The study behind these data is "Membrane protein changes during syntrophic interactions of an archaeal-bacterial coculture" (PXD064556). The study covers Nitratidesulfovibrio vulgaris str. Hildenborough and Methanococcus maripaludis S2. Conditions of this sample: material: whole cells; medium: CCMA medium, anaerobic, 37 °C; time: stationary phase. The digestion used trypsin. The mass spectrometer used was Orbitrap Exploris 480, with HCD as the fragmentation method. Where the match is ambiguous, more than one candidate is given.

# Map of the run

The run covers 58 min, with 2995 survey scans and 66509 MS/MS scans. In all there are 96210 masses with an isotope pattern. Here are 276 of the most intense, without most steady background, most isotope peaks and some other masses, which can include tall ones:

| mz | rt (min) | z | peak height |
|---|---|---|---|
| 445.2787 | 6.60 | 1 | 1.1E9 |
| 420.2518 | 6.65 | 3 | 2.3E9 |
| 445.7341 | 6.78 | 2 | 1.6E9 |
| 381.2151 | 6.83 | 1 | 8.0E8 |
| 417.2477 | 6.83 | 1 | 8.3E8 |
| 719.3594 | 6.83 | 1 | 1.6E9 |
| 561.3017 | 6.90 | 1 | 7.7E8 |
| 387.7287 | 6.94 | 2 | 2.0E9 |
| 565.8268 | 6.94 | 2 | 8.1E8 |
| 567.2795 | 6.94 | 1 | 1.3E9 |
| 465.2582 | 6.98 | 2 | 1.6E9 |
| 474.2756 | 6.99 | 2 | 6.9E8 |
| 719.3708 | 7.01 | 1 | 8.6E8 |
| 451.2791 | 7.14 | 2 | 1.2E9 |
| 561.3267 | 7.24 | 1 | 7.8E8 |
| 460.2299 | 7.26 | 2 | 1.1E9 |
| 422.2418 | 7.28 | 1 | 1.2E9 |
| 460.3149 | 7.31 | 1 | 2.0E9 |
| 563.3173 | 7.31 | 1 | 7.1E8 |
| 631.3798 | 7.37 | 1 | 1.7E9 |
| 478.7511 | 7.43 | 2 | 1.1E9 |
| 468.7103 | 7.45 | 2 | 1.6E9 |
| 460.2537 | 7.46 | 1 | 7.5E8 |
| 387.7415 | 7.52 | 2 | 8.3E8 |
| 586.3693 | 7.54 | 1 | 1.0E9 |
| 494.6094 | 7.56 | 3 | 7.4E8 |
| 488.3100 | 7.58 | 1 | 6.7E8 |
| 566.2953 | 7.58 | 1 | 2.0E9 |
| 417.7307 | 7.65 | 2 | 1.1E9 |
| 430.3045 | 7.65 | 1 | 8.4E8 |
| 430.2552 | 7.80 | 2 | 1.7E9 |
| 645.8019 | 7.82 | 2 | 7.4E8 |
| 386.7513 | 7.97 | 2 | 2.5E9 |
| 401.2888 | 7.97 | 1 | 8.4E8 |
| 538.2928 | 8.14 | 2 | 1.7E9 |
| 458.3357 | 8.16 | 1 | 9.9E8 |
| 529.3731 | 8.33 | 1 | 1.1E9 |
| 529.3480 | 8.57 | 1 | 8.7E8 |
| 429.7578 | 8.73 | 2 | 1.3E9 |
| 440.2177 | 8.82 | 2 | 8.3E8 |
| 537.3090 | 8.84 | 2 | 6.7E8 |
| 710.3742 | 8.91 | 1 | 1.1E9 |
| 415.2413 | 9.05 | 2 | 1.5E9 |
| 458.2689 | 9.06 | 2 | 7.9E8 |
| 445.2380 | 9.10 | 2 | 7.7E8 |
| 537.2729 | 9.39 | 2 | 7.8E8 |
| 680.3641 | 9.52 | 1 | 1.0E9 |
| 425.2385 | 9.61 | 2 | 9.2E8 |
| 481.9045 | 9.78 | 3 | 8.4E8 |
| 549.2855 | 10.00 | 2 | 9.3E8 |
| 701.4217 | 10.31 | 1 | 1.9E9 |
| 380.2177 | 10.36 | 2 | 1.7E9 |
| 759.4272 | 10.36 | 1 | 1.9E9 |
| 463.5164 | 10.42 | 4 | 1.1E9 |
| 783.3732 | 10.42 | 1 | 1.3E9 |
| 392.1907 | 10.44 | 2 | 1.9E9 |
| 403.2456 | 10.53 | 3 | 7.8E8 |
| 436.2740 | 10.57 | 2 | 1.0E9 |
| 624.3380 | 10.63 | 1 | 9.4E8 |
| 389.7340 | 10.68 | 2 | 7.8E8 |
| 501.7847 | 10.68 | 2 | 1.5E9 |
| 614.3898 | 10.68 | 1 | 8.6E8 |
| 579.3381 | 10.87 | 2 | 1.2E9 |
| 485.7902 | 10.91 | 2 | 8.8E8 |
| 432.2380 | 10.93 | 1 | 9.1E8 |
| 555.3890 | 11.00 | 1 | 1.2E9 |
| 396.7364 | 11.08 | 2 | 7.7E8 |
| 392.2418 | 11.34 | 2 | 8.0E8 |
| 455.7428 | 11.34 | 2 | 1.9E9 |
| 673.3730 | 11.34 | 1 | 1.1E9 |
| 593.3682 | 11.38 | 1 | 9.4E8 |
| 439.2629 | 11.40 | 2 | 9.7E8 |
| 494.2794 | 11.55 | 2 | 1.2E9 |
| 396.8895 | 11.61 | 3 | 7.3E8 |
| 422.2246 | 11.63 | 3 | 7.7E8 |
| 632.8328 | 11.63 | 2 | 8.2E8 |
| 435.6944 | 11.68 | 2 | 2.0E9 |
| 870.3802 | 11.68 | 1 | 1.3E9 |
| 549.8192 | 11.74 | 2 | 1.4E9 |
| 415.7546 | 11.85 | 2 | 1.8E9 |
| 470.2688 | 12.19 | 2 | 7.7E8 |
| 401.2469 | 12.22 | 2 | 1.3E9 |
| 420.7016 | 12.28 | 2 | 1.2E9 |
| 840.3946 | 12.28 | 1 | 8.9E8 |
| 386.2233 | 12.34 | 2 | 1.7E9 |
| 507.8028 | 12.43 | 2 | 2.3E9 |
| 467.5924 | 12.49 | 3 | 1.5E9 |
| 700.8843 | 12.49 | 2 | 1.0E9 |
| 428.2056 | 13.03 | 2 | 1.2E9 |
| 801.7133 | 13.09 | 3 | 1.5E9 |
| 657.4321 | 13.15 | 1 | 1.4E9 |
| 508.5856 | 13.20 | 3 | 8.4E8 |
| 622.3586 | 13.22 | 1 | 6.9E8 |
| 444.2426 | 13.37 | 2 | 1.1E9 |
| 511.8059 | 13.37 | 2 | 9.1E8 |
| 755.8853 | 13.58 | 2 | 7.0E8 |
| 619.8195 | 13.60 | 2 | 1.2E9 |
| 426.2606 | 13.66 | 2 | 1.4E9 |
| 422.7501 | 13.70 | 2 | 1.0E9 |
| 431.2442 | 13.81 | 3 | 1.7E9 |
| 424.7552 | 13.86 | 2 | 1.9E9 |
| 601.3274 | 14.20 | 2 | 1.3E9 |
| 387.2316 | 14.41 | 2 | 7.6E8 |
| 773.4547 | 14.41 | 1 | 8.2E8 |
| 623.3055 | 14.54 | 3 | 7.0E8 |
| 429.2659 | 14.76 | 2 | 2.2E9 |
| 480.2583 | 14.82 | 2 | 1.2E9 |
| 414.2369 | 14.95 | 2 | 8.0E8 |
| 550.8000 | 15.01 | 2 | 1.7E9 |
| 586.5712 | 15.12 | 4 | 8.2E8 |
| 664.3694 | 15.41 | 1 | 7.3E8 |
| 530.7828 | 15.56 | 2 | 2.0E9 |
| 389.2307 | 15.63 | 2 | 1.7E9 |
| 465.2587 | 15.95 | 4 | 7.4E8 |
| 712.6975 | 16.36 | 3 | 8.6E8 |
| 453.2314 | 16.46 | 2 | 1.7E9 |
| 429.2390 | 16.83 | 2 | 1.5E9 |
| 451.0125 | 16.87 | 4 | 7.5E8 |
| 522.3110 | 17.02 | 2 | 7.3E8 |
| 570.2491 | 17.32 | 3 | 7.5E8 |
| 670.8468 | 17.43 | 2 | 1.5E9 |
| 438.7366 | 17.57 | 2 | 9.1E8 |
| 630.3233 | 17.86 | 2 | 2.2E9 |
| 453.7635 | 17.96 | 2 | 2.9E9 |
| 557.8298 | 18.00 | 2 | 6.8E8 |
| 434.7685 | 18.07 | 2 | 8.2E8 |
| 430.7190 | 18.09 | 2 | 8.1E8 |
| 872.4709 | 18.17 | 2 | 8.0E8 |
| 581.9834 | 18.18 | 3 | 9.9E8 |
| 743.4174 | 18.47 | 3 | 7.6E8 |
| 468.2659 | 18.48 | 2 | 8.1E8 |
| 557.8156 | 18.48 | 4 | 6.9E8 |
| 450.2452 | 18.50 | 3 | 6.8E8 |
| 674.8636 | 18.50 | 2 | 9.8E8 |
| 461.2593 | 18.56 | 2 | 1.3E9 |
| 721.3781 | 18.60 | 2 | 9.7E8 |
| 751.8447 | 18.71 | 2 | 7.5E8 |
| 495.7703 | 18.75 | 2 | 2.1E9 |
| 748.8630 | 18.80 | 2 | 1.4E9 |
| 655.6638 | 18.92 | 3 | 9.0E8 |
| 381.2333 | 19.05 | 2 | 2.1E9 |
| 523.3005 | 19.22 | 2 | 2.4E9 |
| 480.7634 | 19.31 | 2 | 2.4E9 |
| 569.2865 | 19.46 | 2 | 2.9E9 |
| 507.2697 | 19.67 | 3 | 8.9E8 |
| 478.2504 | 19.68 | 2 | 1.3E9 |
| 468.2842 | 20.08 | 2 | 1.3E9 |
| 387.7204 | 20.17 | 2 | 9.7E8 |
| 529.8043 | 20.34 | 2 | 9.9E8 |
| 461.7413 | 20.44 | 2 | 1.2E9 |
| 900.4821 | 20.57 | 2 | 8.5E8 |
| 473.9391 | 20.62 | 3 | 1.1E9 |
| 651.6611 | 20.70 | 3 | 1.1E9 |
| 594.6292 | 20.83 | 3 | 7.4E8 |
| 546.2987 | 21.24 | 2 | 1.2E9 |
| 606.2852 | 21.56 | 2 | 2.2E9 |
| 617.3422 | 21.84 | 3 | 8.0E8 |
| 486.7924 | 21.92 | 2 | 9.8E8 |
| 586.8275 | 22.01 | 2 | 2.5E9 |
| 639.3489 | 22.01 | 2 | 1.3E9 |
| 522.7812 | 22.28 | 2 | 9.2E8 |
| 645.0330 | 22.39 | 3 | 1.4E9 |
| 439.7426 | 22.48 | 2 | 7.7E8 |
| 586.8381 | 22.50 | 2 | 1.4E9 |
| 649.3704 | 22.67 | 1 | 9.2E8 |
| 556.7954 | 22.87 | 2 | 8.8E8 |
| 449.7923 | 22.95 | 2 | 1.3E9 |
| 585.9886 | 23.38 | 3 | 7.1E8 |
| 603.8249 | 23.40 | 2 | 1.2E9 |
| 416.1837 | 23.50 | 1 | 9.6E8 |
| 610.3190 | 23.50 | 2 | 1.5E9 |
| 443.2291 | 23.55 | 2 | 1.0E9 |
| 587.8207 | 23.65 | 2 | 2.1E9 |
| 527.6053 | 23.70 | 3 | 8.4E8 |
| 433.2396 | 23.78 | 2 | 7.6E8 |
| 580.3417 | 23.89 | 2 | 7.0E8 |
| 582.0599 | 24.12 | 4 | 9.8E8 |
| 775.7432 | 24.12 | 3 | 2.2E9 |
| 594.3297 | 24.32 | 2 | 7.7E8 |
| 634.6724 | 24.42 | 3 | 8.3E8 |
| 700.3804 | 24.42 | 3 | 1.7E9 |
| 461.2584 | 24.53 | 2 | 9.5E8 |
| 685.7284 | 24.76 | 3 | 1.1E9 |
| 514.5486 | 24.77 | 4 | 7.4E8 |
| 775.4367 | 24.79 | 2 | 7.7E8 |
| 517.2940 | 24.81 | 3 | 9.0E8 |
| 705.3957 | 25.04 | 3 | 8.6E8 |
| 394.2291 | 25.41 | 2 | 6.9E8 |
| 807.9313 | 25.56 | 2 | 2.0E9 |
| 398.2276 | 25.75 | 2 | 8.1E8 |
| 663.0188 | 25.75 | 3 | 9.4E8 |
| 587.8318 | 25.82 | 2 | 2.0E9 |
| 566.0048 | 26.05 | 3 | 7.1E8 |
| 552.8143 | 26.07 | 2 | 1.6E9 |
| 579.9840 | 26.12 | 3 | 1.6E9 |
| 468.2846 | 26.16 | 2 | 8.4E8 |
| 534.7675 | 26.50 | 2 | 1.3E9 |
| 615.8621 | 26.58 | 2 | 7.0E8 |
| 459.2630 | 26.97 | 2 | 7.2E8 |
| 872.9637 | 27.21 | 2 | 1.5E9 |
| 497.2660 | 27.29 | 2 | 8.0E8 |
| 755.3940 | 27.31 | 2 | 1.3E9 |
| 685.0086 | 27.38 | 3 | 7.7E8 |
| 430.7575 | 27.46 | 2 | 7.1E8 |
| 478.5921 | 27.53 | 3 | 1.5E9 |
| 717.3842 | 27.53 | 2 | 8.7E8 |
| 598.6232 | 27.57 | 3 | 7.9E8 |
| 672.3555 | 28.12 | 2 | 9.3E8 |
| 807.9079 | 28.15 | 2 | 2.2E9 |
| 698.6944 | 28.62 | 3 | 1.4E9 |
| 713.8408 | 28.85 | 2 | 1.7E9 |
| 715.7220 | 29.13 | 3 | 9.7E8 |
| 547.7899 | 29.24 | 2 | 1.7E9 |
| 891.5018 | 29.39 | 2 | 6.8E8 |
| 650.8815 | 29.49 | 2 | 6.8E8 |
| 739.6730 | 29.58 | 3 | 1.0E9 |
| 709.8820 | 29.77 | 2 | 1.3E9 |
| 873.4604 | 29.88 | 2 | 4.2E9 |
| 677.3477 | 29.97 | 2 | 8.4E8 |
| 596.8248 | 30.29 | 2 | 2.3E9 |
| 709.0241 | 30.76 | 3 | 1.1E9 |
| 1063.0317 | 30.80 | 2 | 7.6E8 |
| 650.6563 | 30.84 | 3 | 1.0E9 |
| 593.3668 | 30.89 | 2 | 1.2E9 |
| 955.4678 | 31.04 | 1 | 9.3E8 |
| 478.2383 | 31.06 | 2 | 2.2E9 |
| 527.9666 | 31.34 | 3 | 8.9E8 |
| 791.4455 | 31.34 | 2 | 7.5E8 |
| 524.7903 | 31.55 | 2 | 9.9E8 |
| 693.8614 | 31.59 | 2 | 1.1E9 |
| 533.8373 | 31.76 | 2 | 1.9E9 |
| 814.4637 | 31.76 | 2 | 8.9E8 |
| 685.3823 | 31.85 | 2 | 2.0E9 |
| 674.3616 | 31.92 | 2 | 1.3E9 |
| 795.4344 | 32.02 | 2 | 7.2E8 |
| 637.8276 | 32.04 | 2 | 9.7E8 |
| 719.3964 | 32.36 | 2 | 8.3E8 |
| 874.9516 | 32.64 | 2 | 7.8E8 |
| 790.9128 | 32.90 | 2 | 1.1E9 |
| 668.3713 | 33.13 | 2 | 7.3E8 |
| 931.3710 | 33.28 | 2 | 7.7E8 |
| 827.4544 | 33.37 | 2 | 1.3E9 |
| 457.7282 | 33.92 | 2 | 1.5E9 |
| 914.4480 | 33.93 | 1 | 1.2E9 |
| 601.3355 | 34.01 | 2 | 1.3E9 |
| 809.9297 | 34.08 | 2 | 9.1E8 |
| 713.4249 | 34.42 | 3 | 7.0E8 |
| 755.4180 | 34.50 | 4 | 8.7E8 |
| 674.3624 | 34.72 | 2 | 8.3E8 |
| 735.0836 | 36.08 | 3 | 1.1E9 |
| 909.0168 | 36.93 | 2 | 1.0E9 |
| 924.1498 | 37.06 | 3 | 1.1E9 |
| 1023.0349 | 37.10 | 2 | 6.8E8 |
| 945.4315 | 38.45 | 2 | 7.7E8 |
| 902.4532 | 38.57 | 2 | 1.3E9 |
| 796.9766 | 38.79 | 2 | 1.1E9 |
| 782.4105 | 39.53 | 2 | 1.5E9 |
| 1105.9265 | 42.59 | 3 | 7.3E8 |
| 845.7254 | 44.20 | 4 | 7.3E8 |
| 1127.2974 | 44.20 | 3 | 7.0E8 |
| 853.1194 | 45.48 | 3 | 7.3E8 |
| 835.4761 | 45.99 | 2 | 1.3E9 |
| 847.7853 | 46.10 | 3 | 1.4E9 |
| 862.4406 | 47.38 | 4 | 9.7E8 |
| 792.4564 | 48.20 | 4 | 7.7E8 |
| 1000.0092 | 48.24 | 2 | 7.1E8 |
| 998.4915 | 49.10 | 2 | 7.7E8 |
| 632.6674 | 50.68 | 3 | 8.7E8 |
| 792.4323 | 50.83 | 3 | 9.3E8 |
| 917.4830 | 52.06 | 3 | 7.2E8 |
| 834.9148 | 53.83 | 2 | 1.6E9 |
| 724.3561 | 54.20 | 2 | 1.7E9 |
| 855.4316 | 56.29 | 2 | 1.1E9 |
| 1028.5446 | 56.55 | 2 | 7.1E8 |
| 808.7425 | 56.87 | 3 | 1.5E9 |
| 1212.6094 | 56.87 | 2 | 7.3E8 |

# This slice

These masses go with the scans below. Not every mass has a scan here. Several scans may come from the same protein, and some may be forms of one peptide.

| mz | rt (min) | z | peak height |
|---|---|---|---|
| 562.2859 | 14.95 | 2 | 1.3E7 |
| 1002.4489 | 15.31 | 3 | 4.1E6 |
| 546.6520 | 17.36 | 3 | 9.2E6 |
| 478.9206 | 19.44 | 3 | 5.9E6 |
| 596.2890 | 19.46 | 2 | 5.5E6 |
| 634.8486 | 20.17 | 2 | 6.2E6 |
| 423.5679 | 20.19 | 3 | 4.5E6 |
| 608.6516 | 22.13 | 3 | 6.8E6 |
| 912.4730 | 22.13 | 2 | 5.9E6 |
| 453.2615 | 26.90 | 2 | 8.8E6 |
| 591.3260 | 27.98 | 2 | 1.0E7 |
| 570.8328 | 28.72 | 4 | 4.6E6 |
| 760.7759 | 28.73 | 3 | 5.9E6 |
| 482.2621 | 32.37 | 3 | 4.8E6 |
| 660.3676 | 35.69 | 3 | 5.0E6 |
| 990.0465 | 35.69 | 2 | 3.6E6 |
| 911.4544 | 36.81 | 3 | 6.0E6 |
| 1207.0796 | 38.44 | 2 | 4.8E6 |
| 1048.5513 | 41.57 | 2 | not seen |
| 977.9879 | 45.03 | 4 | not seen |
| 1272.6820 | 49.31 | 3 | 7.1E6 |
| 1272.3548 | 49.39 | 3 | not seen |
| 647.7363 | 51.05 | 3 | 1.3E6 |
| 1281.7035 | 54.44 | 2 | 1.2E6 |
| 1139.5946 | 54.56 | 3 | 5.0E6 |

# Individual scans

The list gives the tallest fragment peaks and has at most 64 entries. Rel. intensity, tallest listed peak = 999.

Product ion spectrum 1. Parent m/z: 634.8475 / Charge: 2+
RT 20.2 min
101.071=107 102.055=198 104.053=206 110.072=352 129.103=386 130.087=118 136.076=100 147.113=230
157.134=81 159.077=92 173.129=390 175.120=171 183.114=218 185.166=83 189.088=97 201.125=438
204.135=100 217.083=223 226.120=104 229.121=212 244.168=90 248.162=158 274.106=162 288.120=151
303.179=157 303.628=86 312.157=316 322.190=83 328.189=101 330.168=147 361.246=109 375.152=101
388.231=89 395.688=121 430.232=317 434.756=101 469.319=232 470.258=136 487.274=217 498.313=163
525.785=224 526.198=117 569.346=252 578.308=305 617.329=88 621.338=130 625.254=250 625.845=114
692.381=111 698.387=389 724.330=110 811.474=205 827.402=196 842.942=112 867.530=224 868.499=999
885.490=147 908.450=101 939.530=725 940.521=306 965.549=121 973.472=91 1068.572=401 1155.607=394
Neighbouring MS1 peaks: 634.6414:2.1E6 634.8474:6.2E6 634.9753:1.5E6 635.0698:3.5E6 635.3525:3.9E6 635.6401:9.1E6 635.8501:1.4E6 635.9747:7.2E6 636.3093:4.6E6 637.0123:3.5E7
Peak identities:
102.06 imm(E)
110.07 imm(H)
129.10 y1-H2O
130.09 y1-NH3
147.11 y1
173.13 a2
183.11 b2-H2O
189.09 internal SE-CO
201.13 b2
217.08 internal SE
248.16 y2
288.12 internal SEA
312.16 b3-H2O
322.19 internal AHL
330.17 b3
361.25 y3
434.76 y8^2
498.31 y4
525.79 y10-H2O^2
569.35 y5
578.31 y11^2
625.85 precursor-H2O^2
698.39 y6
811.47 y7
868.50 y8
908.45 b9
939.53 y9
1068.57 y10
1155.61 y11
Best candidate: LSEAGLEAHLTK (very strong)
From: DNA polymerase III subunit gamma/tau (dnaX, Q725L5, Nitratidesulfovibrio vulgaris)

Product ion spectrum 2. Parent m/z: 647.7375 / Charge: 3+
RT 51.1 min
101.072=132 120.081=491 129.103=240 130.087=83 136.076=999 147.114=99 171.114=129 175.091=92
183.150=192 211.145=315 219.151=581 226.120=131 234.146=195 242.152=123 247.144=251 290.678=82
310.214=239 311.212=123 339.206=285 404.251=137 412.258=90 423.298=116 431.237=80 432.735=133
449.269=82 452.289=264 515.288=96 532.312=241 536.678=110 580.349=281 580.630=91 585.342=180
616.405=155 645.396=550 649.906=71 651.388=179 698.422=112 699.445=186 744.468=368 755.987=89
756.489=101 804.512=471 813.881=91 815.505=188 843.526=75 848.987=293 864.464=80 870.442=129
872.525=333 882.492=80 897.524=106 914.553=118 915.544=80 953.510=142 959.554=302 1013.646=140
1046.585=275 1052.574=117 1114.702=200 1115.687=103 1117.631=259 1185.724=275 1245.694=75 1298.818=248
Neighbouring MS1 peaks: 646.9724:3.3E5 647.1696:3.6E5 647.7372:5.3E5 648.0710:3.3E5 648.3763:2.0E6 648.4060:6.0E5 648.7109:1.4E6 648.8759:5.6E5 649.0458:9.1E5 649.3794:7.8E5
Peak identities:
129.10 y1-H2O
130.09 y1-NH3
136.08 imm(Y)
147.11 y1
171.11 b2
310.21 internal PLV
423.30 internal PLVL
431.24 b4
536.68 y15^3
616.41 y5
649.91 y12^2
699.45 y13^2
755.99 y14^2
756.49 y14^2 M+1
804.51 y15^2
843.53 y7
914.55 y17^2
1013.65 y9
1114.70 y10
1185.72 y11
1298.82 y12
Best candidate: IGYPLVLATGLNIIDKIK (very strong)
From: Orotidine 5'-phosphate decarboxylase (pyrF, Q6LZM2, Methanococcus maripaludis)
Likely interfering peptide: VFPGALLQASSGAVLQAVSK/3 at m/z 648.37, with y2 234.15, b2 247.14, y4 404.25, y5 532.31, b6 585.34, y6 645.40, y7 744.47, y8 815.51, y9 872.53, b9 897.52, y10 959.55, y11 1046.59, y12 1117.63, y13 1245.69

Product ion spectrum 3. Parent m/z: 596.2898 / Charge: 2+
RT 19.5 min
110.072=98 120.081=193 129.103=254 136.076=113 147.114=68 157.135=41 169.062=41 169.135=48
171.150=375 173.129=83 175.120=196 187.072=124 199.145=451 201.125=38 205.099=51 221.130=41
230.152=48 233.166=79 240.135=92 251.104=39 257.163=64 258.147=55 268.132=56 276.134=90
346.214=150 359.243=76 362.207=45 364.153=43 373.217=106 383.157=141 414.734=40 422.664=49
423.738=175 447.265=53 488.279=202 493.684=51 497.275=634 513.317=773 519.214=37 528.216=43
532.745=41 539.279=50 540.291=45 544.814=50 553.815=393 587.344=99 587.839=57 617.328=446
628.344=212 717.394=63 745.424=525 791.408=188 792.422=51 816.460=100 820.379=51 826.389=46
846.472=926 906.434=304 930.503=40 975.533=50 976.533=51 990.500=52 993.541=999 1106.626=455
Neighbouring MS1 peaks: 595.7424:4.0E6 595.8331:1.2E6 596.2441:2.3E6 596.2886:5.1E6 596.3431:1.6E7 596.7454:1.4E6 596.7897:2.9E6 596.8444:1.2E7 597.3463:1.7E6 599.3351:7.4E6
Peak identities:
136.08 imm(Y)
169.06 b2-H2O
175.12 y1
187.07 b2
240.14 internal PAA
257.16 y5^2
258.15 a3
268.13 b3-H2O
383.16 b4-H2O
513.32 y5
628.34 y6
791.41 y7
906.43 y8
Best candidate: EGVDYDPAAVR (very strong)
From: DNA polymerase III subunit gamma/tau (dnaX, Q725L5, Nitratidesulfovibrio vulgaris)

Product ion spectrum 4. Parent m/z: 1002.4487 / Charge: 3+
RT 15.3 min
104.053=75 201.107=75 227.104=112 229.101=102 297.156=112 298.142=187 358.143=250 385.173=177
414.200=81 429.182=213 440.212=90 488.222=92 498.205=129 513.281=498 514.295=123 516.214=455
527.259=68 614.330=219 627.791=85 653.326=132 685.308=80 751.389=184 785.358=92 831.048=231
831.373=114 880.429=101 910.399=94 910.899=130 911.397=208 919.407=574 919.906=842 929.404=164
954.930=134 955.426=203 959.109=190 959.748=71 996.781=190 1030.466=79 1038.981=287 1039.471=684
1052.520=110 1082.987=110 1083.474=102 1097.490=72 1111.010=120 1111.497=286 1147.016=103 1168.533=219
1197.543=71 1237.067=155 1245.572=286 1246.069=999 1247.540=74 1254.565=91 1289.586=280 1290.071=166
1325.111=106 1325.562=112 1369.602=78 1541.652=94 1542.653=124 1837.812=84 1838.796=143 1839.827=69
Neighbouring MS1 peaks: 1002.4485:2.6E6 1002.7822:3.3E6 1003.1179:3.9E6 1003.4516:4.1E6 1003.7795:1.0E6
Peak identities:
104.05 imm(M)
201.11 a2
227.10 internal PE
229.10 b2
297.16 internal PAQ
298.14 internal PEA
358.14 b3
385.17 internal PEAS
414.20 internal PTAGS
429.18 b4
488.22 a5
498.21 b5-H2O
513.28 y5
516.21 b5
614.33 y6
627.79 y12^2
685.31 y13^2
751.39 y7
785.36 b8
880.43 y8
910.40 y18-H2O^2
910.90 y18-NH3^2
911.40 b10-H2O
919.41 y18^2
919.91 y18^2 M+1
929.40 b10
954.93 y19^2
955.43 y19^2 M+1
996.78 precursor-NH3^3
1030.47 y21-NH3^2
1038.98 y21^2
1052.52 y10
1097.49 b12
1111.01 y23^2
1168.53 b13
1237.07 y26-NH3^2
1245.57 y26^2
1254.57 y12
1369.60 y13
1541.65 y15
1542.65 y15 M+1
1837.81 y18
1838.80 b20
Best candidate: MPEASPTAGSPAAPAQGDDSDTAEHTPSGPR (very strong)
From: DNA polymerase III subunit gamma/tau (dnaX, Q725L5, Nitratidesulfovibrio vulgaris)

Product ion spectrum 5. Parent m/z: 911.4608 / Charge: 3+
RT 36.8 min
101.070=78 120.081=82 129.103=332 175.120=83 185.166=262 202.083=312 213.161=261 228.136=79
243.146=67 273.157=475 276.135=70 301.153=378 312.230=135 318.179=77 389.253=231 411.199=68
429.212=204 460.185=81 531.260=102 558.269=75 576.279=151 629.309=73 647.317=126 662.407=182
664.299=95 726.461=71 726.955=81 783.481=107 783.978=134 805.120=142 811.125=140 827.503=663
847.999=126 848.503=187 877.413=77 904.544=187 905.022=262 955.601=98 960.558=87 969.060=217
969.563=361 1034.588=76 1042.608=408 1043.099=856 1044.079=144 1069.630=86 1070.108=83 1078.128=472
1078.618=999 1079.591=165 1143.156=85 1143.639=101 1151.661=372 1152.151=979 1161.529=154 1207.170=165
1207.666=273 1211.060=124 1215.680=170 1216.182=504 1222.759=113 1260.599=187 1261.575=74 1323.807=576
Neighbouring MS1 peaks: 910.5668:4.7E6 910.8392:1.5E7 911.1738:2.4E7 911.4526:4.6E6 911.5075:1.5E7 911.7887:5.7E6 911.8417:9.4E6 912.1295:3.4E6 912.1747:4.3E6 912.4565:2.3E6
Peak identities:
101.07 imm(Q)
129.10 y1-H2O
185.17 a2
213.16 b2
312.23 b3
664.30 y6
877.41 y8
1161.53 y21^2
1211.06 y22^2
1260.60 y23^2
Best candidate: VIVVTEMSHPGATEYLQNVAEDMAK (weak)
From: Orotidine 5'-phosphate decarboxylase (pyrF, Q6LZM2, Methanococcus maripaludis), if the peptide is right
Likely interfering peptide: SGGVQFAFELENKPGTLKPIIDTLR/3 at m/z 910.84, with y1 175.12, b3 202.08, b4 301.15, y3 389.25, b5 429.21, b6 576.28, b7 647.32, y7 827.50, y8 955.60, y12 1323.81

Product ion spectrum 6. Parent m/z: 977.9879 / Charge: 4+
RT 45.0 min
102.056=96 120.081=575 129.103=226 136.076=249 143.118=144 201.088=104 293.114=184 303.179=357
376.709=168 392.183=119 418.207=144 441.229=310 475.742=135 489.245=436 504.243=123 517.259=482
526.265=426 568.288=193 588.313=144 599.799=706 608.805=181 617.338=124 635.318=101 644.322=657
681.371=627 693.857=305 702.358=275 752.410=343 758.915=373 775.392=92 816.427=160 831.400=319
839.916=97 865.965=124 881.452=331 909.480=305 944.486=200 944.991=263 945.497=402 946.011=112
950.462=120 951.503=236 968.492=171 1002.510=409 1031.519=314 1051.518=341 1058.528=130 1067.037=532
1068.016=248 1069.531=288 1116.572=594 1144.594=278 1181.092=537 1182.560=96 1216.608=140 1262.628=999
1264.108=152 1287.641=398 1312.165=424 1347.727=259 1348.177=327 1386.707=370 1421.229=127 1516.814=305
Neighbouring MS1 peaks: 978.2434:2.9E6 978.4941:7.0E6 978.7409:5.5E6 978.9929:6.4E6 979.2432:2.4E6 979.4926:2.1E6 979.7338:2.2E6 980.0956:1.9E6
Peak identities: none
Best candidate: no confident match

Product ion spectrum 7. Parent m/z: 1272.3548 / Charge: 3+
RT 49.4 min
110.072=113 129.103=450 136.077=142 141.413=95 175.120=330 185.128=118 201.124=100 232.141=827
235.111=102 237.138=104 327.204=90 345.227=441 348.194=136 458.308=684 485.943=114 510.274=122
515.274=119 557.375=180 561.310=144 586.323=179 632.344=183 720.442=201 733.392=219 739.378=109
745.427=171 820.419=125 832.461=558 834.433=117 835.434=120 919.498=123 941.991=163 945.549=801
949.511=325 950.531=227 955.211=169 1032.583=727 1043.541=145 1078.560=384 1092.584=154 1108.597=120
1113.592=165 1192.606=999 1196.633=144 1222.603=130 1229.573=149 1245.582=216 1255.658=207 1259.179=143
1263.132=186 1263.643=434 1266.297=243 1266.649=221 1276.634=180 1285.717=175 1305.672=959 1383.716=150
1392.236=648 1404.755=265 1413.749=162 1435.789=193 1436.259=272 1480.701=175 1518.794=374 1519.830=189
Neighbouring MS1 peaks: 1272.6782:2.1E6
Peak identities:
136.08 imm(Y)
175.12 y1
185.13 internal IA
201.12 b2
232.14 y2
327.20 internal VLN
345.23 y3
458.31 y4
515.27 b5
557.38 y5
586.32 b6
720.44 y6
733.39 b7
832.46 b8
941.99 b20^2
945.55 b9
949.51 y8
1032.58 b10
1078.56 y9
1092.58 b23^2
1192.61 y10
1255.66 b26^2
1266.65 precursor-NH3^3
1285.72 b13
1305.67 y11
1383.72 y27-NH3^2
1392.24 y27^2
1404.76 y12
1413.75 b15
1518.79 y13
Best candidate: SIAKDAFVISPGVGAQGGNLSDVLNVLNENDYVIIGR (strong)
From: Orotidine 5'-phosphate decarboxylase (pyrF, Q6LZM2, Methanococcus maripaludis)

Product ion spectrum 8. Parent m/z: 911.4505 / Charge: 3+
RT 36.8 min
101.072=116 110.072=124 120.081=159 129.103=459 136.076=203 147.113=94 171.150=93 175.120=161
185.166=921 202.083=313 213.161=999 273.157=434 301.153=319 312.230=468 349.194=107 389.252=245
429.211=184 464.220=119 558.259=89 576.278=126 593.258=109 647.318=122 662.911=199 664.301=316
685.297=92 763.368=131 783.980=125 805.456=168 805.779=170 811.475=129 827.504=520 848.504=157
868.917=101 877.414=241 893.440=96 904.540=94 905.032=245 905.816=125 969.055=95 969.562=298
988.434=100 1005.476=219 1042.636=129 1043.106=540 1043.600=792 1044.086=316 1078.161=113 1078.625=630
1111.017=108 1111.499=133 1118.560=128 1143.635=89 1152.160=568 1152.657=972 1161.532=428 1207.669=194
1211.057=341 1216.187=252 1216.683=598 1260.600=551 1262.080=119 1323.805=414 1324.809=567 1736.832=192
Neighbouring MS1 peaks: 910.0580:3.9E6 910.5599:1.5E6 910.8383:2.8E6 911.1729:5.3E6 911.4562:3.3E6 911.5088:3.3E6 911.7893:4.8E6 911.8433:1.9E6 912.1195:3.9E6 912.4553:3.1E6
Peak identities:
101.07 imm(Q)
110.07 imm(H)
129.10 y1-H2O
136.08 imm(Y)
147.11 y1
185.17 a2
213.16 b2
312.23 b3
349.19 y3
464.22 y4
593.26 y5
664.30 y6
763.37 y7
868.92 y16^2
877.41 y8
988.43 y9-NH3
1005.48 y9
1111.02 y20^2
1118.56 y10
1161.53 y21^2
1211.06 y22^2
1260.60 y23^2
1736.83 y16
Best candidate: VIVVTEMSHPGATEYLQNVAEDMAK (very strong)
From: Orotidine 5'-phosphate decarboxylase (pyrF, Q6LZM2, Methanococcus maripaludis)
Likely interfering peptide: SGGVQFAFELENKPGTLKPIIDTLR/3 at m/z 910.84, with y1 175.12, b3 202.08, b4 301.15, y3 389.25, b5 429.21, b6 576.28, b7 647.32, y7 827.50, y12 1323.81

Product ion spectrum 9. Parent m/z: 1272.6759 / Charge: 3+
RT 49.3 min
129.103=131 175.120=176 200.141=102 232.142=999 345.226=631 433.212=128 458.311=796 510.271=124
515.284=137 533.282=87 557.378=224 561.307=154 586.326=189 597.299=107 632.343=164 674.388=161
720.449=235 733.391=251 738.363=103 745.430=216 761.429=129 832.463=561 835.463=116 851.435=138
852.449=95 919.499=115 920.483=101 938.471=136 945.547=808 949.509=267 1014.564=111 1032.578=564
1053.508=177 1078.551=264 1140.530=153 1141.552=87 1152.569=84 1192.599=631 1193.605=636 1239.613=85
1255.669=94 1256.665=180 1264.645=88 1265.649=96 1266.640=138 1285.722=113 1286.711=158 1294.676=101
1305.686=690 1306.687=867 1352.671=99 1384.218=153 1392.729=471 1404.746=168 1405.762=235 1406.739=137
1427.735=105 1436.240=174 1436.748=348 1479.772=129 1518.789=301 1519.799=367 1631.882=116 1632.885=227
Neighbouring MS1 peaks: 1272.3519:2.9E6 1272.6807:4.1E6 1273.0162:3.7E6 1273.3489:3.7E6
Peak identities:
175.12 y1
200.14 internal AK
232.14 y2
345.23 y3
433.21 internal DAFV
458.31 y4
510.27 internal PGVGAQ
515.28 b5
557.38 y5
586.33 b6
720.45 y6
733.39 b7
832.46 b8
835.46 y7
945.55 b9
949.51 y8
1014.56 b10-H2O
1032.58 b10
1078.55 y9
1192.60 y10
1193.61 y10 M+1
1255.67 b26^2
1256.67 y24-H2O^2
1265.65 y24^2
1285.72 b13
1305.69 y11
1306.69 y25-NH3^2
1404.75 y12
1518.79 y13
1519.80 y13 M+1
1631.88 y14
1632.89 y14 M+1
Best candidate: SIAKDAFVISPGVGAQGGNLSDVLNVLNENDYVIIGR at M+1 (weak) or SIAKDAFVISPGVGAQGGN[Deamidated]LSDVLNVLNENDYVIIGR (very weak) or SIAKDAFVISPGVGAQ[Deamidated]GGNLSDVLNVLNENDYVIIGR (very weak) or SIAKDAFVISPGVGAQGGNLSDVLN[Deamidated]VLNENDYVIIGR (very weak)
From: Orotidine 5'-phosphate decarboxylase (pyrF, Q6LZM2, Methanococcus maripaludis)

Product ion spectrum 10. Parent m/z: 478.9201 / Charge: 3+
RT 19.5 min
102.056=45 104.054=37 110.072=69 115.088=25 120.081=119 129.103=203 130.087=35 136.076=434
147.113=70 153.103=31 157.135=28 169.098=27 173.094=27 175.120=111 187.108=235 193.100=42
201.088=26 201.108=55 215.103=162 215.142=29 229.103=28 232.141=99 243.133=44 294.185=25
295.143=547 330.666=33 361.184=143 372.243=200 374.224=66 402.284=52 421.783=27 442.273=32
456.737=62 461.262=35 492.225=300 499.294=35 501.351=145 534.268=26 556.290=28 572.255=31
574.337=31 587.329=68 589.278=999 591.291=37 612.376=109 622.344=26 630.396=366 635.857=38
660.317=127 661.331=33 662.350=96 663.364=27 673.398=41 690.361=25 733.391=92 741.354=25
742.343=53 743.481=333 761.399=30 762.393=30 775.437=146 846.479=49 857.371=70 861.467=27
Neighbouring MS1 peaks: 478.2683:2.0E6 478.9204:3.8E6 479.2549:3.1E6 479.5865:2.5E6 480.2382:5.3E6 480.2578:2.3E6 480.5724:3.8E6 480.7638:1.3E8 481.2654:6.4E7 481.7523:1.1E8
Peak identities:
102.06 imm(E)
104.05 imm(M)
136.08 imm(Y)
169.10 internal AP
173.09 internal EA-CO
175.12 y1
201.09 internal EA
201.11 internal PM-CO
229.10 internal PM
232.14 y2
295.14 y5^2
330.67 y6^2
361.18 y3
492.23 y4
572.26 y5-NH3
589.28 y5
612.38 b6
660.32 y6
661.33 y12^2
775.44 b7
846.48 b8
Best candidate: LKEAIGYAPMEGR (very strong)
From: DNA polymerase III subunit gamma/tau (dnaX, Q725L5, Nitratidesulfovibrio vulgaris)

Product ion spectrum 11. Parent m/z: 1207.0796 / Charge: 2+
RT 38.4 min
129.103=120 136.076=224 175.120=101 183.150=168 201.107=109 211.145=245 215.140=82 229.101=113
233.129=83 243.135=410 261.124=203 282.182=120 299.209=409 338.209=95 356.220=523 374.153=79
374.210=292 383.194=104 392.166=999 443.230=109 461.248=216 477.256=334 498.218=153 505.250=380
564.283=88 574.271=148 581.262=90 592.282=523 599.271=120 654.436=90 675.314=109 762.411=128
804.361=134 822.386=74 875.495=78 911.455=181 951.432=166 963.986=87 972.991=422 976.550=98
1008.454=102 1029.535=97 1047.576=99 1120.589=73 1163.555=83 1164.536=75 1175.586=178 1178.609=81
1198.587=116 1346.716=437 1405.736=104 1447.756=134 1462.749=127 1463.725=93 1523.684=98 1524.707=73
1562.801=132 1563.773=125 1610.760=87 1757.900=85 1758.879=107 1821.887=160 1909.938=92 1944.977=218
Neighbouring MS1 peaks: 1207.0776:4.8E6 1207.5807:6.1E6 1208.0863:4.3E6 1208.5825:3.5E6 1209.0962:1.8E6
Peak identities: none
Best candidate: unidentified

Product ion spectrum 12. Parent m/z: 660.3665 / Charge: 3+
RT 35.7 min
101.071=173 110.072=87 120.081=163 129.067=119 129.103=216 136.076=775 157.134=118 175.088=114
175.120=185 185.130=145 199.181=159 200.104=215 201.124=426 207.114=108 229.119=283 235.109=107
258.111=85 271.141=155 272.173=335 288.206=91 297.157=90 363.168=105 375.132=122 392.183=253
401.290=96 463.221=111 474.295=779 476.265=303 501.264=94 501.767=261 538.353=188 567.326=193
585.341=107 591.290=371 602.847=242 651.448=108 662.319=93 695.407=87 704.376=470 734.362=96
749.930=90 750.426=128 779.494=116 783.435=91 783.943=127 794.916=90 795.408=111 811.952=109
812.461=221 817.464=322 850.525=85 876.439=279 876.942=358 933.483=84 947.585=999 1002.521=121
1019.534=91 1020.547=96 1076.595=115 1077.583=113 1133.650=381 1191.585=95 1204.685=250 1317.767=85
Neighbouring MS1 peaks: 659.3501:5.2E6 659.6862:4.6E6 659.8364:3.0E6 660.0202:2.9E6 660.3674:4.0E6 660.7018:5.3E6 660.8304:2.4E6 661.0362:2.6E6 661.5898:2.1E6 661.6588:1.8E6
Peak identities:
101.07 imm(Q)
110.07 imm(H)
129.07 internal AG
136.08 imm(Y)
157.13 internal AL-CO
175.12 y1
185.13 internal AL
200.10 internal AQ
201.12 a2
207.11 internal YA-CO
229.12 b2
235.11 internal YA
258.11 internal AGE
271.14 internal AQA
288.21 y2
297.16 internal PAQ
363.17 internal YAQ
392.18 b3
401.29 y3
463.22 b4
474.30 y8^2
538.35 y4
567.33 y10^2
602.85 y11^2
662.32 b6
749.93 y14-H2O^2
750.43 y14-NH3^2
779.49 y6
850.53 y7
947.59 y8
1133.65 y10
1204.69 y11
1317.77 y12
Best candidate: DLYAQALAGEPAQLHLLR (very strong)
From: Glycosyl transferase, group 2 family protein (DVU_3287, Q725Y7, Nitratidesulfovibrio vulgaris)

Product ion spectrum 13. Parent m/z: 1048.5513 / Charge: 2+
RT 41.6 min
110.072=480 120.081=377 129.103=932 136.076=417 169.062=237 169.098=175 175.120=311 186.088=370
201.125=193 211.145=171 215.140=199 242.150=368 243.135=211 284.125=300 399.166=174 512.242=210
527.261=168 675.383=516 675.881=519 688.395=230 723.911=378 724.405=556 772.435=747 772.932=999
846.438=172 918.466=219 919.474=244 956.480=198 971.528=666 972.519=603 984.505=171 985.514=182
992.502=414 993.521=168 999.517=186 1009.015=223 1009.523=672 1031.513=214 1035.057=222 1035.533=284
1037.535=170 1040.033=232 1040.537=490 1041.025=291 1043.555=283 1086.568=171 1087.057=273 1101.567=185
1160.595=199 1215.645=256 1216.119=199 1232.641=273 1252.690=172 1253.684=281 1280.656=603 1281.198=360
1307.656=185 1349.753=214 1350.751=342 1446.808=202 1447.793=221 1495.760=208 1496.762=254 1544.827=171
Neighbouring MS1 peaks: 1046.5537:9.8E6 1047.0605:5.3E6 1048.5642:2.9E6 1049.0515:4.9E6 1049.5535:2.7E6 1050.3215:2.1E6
Peak identities: none
Best candidate: no peptide assigned

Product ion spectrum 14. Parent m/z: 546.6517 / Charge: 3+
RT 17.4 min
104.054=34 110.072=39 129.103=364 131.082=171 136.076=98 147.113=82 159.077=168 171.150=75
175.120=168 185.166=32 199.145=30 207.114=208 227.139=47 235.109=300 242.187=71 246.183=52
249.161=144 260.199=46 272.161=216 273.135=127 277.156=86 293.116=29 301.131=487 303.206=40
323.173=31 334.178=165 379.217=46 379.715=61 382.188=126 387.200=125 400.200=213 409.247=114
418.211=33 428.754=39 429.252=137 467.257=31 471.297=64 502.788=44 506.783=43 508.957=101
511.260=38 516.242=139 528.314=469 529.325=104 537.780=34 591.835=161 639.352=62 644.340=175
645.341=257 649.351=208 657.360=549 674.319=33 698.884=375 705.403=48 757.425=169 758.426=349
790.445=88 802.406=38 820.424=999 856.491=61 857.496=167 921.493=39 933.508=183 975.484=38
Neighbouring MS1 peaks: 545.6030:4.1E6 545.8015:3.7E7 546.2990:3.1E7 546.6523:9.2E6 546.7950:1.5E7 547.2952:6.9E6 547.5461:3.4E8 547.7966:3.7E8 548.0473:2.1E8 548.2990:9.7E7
Peak identities:
175.12 y1
242.19 b2
506.78 y9^2
508.96 y14^3
591.84 y11^2
649.35 y12^2
698.88 y13^2
Best candidate: LKVDGIVAPSTRPER (strong)
From: Orotidine 5'-phosphate decarboxylase (pyrF, Q6LZM2, Methanococcus maripaludis)
Likely interfering peptide: SFVLKEPDR/2 at m/z 545.80, with b2 235.11, b3 334.18, y3 387.20, y4 516.24, y5 644.34, y6 757.43, y7 856.49

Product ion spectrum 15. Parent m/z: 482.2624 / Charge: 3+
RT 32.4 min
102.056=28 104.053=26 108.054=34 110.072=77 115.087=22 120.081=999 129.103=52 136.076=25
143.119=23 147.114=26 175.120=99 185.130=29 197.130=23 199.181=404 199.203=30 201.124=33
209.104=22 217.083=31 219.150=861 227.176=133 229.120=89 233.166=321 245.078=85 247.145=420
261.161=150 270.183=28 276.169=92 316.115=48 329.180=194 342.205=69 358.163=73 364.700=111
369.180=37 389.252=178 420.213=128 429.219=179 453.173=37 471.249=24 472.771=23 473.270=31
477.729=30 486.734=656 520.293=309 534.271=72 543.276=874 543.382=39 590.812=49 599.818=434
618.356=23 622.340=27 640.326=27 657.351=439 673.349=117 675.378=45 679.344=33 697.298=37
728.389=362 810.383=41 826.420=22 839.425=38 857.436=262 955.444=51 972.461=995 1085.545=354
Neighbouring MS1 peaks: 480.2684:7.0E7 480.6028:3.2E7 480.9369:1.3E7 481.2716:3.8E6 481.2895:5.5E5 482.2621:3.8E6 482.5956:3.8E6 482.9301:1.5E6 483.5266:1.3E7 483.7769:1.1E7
Peak identities:
102.06 imm(E)
104.05 imm(M)
110.07 imm(H)
120.08 imm(F)
175.12 y1
199.18 internal II-CO
201.12 internal ID-CO
209.10 internal AH
217.08 internal DE-CO
219.15 a2
227.18 internal II
229.12 internal ID
233.17 internal FI-CO
245.08 internal DE
247.15 b2
261.16 internal FI
276.17 y2
316.12 internal DEA
329.18 y5^2
342.21 internal IID
358.16 internal IDE
364.70 y6^2
389.25 y3
420.21 y7-H2O^2
429.22 y7^2
453.17 internal DEAH
471.25 internal IIDE
477.73 y8-H2O^2
486.73 y8^2
520.29 y4
534.27 y9-H2O^2
543.28 y9^2
590.81 y10-H2O^2
599.82 y10^2
640.33 y5-NH3
657.35 y5
673.35 y11^2
728.39 y6
839.43 y7-H2O
857.44 y7
972.46 y8
1085.55 y9
Best candidate: VFIIDEAHMLTR (very strong)
From: DNA polymerase III subunit gamma/tau (dnaX, Q725L5, Nitratidesulfovibrio vulgaris)

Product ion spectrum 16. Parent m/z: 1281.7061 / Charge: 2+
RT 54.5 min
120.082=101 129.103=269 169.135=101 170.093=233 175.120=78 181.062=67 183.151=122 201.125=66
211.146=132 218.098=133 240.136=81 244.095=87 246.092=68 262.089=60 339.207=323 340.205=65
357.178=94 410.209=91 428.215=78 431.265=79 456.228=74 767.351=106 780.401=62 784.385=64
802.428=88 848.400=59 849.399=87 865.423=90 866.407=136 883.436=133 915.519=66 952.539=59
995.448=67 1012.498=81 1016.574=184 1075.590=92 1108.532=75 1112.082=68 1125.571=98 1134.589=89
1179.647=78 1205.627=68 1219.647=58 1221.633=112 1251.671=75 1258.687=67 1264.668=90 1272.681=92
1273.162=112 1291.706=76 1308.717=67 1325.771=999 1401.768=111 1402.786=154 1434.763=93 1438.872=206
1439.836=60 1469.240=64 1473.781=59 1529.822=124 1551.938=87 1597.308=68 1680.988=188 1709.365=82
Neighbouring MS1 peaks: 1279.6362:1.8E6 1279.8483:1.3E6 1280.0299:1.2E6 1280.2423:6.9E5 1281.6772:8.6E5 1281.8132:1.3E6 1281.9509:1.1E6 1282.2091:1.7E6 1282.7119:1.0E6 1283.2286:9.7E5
Peak identities: none
Best candidate: no confident match

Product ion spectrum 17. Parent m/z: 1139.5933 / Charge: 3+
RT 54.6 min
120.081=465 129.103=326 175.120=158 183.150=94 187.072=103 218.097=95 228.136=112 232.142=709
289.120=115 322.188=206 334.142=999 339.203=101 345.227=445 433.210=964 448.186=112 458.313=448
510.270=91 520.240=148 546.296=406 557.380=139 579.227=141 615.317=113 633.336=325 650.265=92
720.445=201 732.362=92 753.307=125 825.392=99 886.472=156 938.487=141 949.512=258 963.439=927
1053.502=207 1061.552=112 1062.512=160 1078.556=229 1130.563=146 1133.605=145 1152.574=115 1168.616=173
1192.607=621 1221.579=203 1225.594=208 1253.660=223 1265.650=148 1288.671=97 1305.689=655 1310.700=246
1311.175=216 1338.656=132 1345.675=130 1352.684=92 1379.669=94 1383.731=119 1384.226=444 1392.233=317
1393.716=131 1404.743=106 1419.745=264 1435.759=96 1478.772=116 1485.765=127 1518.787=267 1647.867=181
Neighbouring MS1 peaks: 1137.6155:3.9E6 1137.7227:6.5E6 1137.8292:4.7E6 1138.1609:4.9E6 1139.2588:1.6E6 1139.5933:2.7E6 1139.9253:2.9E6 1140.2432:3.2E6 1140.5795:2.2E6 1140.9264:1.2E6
Peak identities:
120.08 imm(F)
175.12 y1
187.07 b2
228.14 internal NL
232.14 y2
334.14 b3
345.23 y3
433.21 b4
458.31 y4
510.27 internal PGVGAQ
546.30 b5
557.38 y5
615.32 b6-H2O
633.34 b6
720.45 y6
886.47 b9
949.51 y8
1078.56 y9
1133.61 precursor-NH3^3
1192.61 y10
1265.65 y24^2
1288.67 y11-NH3
1305.69 y11
1352.68 b15-H2O
1383.73 y27-NH3^2
1384.23 y27-NH3^2 M+1
1392.23 y27^2
1404.74 y12
1435.76 y28^2
1518.79 y13
Best candidate: DAFVISPGVGAQGGNLSDVLNVLNENDYVIIGR at M+1 (strong)
From: Orotidine 5'-phosphate decarboxylase (pyrF, Q6LZM2, Methanococcus maripaludis)

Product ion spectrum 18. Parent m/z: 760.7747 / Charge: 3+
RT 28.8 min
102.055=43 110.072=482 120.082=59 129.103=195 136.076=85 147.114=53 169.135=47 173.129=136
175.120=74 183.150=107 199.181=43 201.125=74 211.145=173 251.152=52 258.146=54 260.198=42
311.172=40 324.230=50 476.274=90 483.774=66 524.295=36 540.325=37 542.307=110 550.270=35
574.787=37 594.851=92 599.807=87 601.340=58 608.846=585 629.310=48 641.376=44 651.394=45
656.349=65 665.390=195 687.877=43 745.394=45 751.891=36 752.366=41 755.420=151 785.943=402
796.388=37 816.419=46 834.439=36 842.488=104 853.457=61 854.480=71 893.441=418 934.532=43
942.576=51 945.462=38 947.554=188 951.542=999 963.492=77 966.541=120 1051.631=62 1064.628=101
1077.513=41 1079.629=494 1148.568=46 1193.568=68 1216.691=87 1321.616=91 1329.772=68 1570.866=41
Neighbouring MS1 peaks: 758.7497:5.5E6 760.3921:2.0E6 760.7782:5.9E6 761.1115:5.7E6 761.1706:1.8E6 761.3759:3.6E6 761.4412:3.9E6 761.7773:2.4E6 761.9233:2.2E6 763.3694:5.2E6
Peak identities:
102.06 imm(E)
110.07 imm(H)
175.12 y1
183.15 internal LP-CO
211.15 internal LP
251.15 internal IH
311.17 internal PVN
476.27 y10^2
483.77 b10^2
542.31 y6
608.85 b12^2
641.38 y7
665.39 b13^2
755.42 y8
853.46 b9
951.54 y10
966.54 b10
1051.63 a11
1064.63 y11
1079.63 b11
1216.69 b12
1329.77 b13
Best candidate: ATAAGRPVELIHLPVNVGAPAAR (strong)
From: Glycosyl transferase, group 2 family protein (DVU_3287, Q725Y7, Nitratidesulfovibrio vulgaris)
Likely interfering peptide: TVGANWPSFTADQK/2 at m/z 761.37, with y1 147.11, b2 201.13, b3 258.15, b6 629.31, y7 796.39, y8 893.44, y10 1193.57, y12 1321.62

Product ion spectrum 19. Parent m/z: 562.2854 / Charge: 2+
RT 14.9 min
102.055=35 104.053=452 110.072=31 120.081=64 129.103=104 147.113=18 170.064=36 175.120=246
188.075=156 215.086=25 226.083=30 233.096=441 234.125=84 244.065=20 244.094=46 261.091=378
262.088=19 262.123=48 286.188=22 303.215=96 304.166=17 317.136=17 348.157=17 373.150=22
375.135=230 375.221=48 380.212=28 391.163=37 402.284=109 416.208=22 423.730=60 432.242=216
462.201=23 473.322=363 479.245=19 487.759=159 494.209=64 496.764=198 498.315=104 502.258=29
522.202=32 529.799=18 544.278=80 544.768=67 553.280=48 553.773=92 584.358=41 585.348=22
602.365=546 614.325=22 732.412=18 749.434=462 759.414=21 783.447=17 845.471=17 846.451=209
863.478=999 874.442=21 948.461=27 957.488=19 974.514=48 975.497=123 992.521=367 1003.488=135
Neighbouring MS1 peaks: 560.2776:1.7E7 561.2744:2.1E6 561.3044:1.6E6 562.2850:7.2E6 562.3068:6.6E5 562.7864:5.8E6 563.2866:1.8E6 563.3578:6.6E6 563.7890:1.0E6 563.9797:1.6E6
Peak identities: none
Best candidate: no confident match

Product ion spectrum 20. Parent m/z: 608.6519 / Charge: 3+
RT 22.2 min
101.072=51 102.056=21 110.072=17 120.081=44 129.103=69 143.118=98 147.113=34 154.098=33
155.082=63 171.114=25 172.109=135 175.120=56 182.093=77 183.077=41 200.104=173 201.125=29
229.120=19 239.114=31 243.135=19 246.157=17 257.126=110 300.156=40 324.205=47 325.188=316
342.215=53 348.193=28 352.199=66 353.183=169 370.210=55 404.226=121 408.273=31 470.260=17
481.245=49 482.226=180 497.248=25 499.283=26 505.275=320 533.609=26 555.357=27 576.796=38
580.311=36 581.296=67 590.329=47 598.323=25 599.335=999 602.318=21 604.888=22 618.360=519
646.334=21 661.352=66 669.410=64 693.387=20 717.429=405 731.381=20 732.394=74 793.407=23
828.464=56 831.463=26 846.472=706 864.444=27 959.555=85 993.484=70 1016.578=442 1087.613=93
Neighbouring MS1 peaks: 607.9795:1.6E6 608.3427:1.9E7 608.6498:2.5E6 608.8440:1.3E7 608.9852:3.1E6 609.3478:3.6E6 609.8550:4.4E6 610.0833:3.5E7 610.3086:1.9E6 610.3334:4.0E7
Peak identities:
101.07 imm(Q)
102.06 imm(E)
120.08 imm(F)
129.10 y1-H2O
147.11 y1
497.25 b8^2
581.30 y11-NH3^2
646.33 b5
661.35 y6
732.39 y7
793.41 b6
831.46 y8
864.44 b7
993.48 b8
Best candidate: YRPQTFAEVAGQETVK (strong)
From: DNA polymerase III subunit gamma/tau (dnaX, Q725L5, Nitratidesulfovibrio vulgaris)
Likely interfering peptide: QAGIEVITGTAR/2 at m/z 608.34, with y1 175.12, b2 200.10, y2 246.16, b3 257.13, b4 370.21, y4 404.23, y5 505.28, b6 598.32, y6 618.36, y7 717.43, y8 846.47, y9 959.56, y10 1016.58, y11 1087.61

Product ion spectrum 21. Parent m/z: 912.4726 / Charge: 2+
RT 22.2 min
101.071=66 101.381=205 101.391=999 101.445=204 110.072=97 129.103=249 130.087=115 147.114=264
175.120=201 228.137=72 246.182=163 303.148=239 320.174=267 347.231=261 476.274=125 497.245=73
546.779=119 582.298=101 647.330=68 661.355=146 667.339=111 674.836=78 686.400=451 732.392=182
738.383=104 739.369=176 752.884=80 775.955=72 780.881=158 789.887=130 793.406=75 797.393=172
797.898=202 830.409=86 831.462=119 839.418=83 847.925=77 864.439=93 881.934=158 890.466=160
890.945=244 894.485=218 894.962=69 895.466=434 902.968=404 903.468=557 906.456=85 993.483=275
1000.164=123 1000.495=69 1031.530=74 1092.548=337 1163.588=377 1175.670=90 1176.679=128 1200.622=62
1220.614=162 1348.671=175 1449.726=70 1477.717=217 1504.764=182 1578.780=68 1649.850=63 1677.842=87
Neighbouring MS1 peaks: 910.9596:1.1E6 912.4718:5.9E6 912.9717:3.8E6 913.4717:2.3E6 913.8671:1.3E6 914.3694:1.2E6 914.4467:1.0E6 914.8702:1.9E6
The same neutral mass as scan 20, at another charge and at about the same time. Shared peaks include that scan's b6, b7, b8, b8^2, y1, y6, y7 and y8.
Peak identities:
101.07 imm(Q)
129.10 y1-H2O
130.09 y1-NH3
147.11 y1
228.14 internal VAG
246.18 y2
303.15 b2-NH3
320.17 b2
347.23 y3
476.27 y4
497.25 b8^2
546.78 b9^2
582.30 b10^2
661.36 y6
674.84 b12^2
732.39 y7
739.37 b13^2
752.88 y14^2
780.88 b14-H2O^2
789.89 b14^2
793.41 b6
830.41 b15-H2O^2
831.46 y8
839.42 b15^2
864.44 b7
903.47 precursor-H2O^2
993.48 b8
1031.53 y10
1092.55 b9
1163.59 b10
1220.61 b11
1348.67 b12
1449.73 a13
1477.72 b13
1504.76 y14
1578.78 b14
1677.84 b15
Best candidate: YRPQTFAEVAGQETVK (very strong)
From: DNA polymerase III subunit gamma/tau (dnaX, Q725L5, Nitratidesulfovibrio vulgaris)

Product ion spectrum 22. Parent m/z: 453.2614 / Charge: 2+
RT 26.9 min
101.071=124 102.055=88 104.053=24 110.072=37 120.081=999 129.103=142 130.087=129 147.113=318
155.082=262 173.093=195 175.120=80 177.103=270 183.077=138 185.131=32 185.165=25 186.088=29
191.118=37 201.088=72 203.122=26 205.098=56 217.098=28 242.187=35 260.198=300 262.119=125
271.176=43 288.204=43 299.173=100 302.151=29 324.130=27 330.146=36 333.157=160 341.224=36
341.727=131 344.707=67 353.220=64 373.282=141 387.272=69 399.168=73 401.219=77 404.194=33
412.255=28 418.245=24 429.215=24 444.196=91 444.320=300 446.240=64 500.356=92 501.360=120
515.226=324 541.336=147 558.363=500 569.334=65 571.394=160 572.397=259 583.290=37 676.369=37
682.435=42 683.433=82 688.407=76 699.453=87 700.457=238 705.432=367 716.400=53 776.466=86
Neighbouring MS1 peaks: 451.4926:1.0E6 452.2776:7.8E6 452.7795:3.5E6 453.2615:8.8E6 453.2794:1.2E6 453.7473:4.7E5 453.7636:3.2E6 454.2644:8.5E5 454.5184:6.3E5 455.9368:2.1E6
Peak identities:
102.06 a1
120.08 imm(F)
129.10 y1-H2O
130.09 y1-NH3
147.11 y1
173.09 a2
183.08 b2-H2O
185.13 internal AL
186.09 internal NA
201.09 b2
242.19 y2-H2O
260.20 y2
262.12 internal FN
299.17 internal NAL
330.15 b3-H2O
344.71 y6-NH3^2
353.22 y6^2
373.28 y3
412.26 internal NALL
444.32 y4
446.24 internal FNAL
515.23 b5-H2O
541.34 y5-NH3
558.36 y5
688.41 y6-NH3
705.43 y6
776.47 y7
Best candidate: EAFNALLK (very strong)
From: DNA polymerase III subunit gamma/tau (dnaX, Q725L5, Nitratidesulfovibrio vulgaris)
Likely interfering peptide: GFQAIVIR/2 at m/z 452.28, with y1 175.12, b2 205.10, y2 288.20, b3 333.16, y3 387.27, b4 404.19, y4 500.36, y5 571.39, y6 699.45

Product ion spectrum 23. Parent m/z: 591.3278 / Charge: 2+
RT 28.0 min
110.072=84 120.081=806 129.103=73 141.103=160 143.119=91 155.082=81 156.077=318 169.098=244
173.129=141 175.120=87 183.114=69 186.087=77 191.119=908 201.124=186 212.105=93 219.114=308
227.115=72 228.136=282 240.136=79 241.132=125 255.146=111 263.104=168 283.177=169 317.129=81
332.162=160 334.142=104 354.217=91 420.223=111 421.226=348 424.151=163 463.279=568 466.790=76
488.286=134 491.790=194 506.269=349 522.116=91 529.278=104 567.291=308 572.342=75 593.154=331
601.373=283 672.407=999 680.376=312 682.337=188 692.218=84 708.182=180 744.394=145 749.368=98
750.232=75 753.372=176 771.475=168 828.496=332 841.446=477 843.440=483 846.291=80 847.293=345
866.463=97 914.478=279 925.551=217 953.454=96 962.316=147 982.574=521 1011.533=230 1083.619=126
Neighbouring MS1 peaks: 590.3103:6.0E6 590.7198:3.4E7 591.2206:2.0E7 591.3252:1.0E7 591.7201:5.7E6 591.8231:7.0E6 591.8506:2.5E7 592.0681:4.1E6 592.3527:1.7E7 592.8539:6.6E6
Peak identities:
120.08 imm(F)
143.12 a2
175.12 y1
240.14 internal APA
332.16 internal PAY
420.22 y4
506.27 y9^2
567.29 y5
680.38 y6
843.44 y7
914.48 y8
1011.53 y9
Best candidate: VAPAYLFSGTR (strong)
From: DNA polymerase III subunit gamma/tau (dnaX, Q725L5, Nitratidesulfovibrio vulgaris)
Likely interfering peptide: VTGPGVALELAR/2 at m/z 591.85, with b2 201.12, y4 488.29, y5 601.37, y6 672.41, y7 771.48, y8 828.50, y9 925.55, y10 982.57, y11 1083.62

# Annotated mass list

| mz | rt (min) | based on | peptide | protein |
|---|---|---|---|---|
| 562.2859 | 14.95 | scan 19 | unknown | - |
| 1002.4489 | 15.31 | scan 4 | MPEASPTAGSPAAPAQGDDSDTAEHTPSGPR | dnaX |
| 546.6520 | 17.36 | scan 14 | LKVDGIVAPSTRPER | pyrF |
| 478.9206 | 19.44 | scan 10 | LKEAIGYAPMEGR | dnaX |
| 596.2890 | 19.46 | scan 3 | EGVDYDPAAVR | dnaX |
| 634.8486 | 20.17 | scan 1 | LSEAGLEAHLTK | dnaX |
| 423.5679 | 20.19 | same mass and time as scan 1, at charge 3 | LSEAGLEAHLTK | dnaX |
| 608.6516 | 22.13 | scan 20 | YRPQTFAEVAGQETVK | dnaX |
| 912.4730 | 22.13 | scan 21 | YRPQTFAEVAGQETVK | dnaX |
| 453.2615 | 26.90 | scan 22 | EAFNALLK | dnaX |
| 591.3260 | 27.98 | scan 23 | VAPAYLFSGTR | dnaX |
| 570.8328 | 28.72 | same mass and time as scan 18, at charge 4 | ATAAGRPVELIHLPVNVGAPAAR | Glycosyl transferase, group 2 family protein (Q725Y7) |
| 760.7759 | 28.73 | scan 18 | ATAAGRPVELIHLPVNVGAPAAR | Glycosyl transferase, group 2 family protein (Q725Y7) |
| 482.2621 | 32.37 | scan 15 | VFIIDEAHMLTR | dnaX |
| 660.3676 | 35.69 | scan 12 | DLYAQALAGEPAQLHLLR | Glycosyl transferase, group 2 family protein (Q725Y7) |
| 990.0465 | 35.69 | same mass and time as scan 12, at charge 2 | DLYAQALAGEPAQLHLLR | Glycosyl transferase, group 2 family protein (Q725Y7) |
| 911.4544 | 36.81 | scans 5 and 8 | VIVVTEMSHPGATEYLQNVAEDMAK | pyrF |
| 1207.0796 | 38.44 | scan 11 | unknown | - |
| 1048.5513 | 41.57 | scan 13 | unknown | - |
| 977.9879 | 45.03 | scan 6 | unknown | - |
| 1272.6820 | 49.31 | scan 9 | SIAKDAFVISPGVGAQGGNLSDVLNVLNENDYVIIGR at M+1 (modification uncertain) | pyrF |
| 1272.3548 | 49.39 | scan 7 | SIAKDAFVISPGVGAQGGNLSDVLNVLNENDYVIIGR | pyrF |
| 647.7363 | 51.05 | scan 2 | IGYPLVLATGLNIIDKIK | pyrF |
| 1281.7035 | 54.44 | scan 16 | unknown | - |
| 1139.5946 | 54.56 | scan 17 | DAFVISPGVGAQGGNLSDVLNVLNENDYVIIGR at M+1 | pyrF |

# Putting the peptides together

- Scans 1, 3, 4, 10, 15, 20, 21, 22 and 23: 8 peptides of DNA polymerase III subunit gamma/tau (dnaX, Q725L5, Nitratidesulfovibrio vulgaris). These scans cover residues 10-25, 37-47, 107-119, 122-141, 178-189, 194-204 and 456-486 of its 616 residues.
- Scans 2, 7, 8, 9, 14 and 17: 5 peptides of Orotidine 5'-phosphate decarboxylase (pyrF, Q6LZM2, Methanococcus maripaludis). These scans cover residues 37-54, 113-137, 142-156 and 162-198 of its 217 residues. Scan 5 may belong here too.
- Scans 12 and 18: 2 peptides of Glycosyl transferase, group 2 family protein (DVU_3287, Q725Y7, Nitratidesulfovibrio vulgaris). These scans cover residues 335-352 and 423-445 of its 677 residues.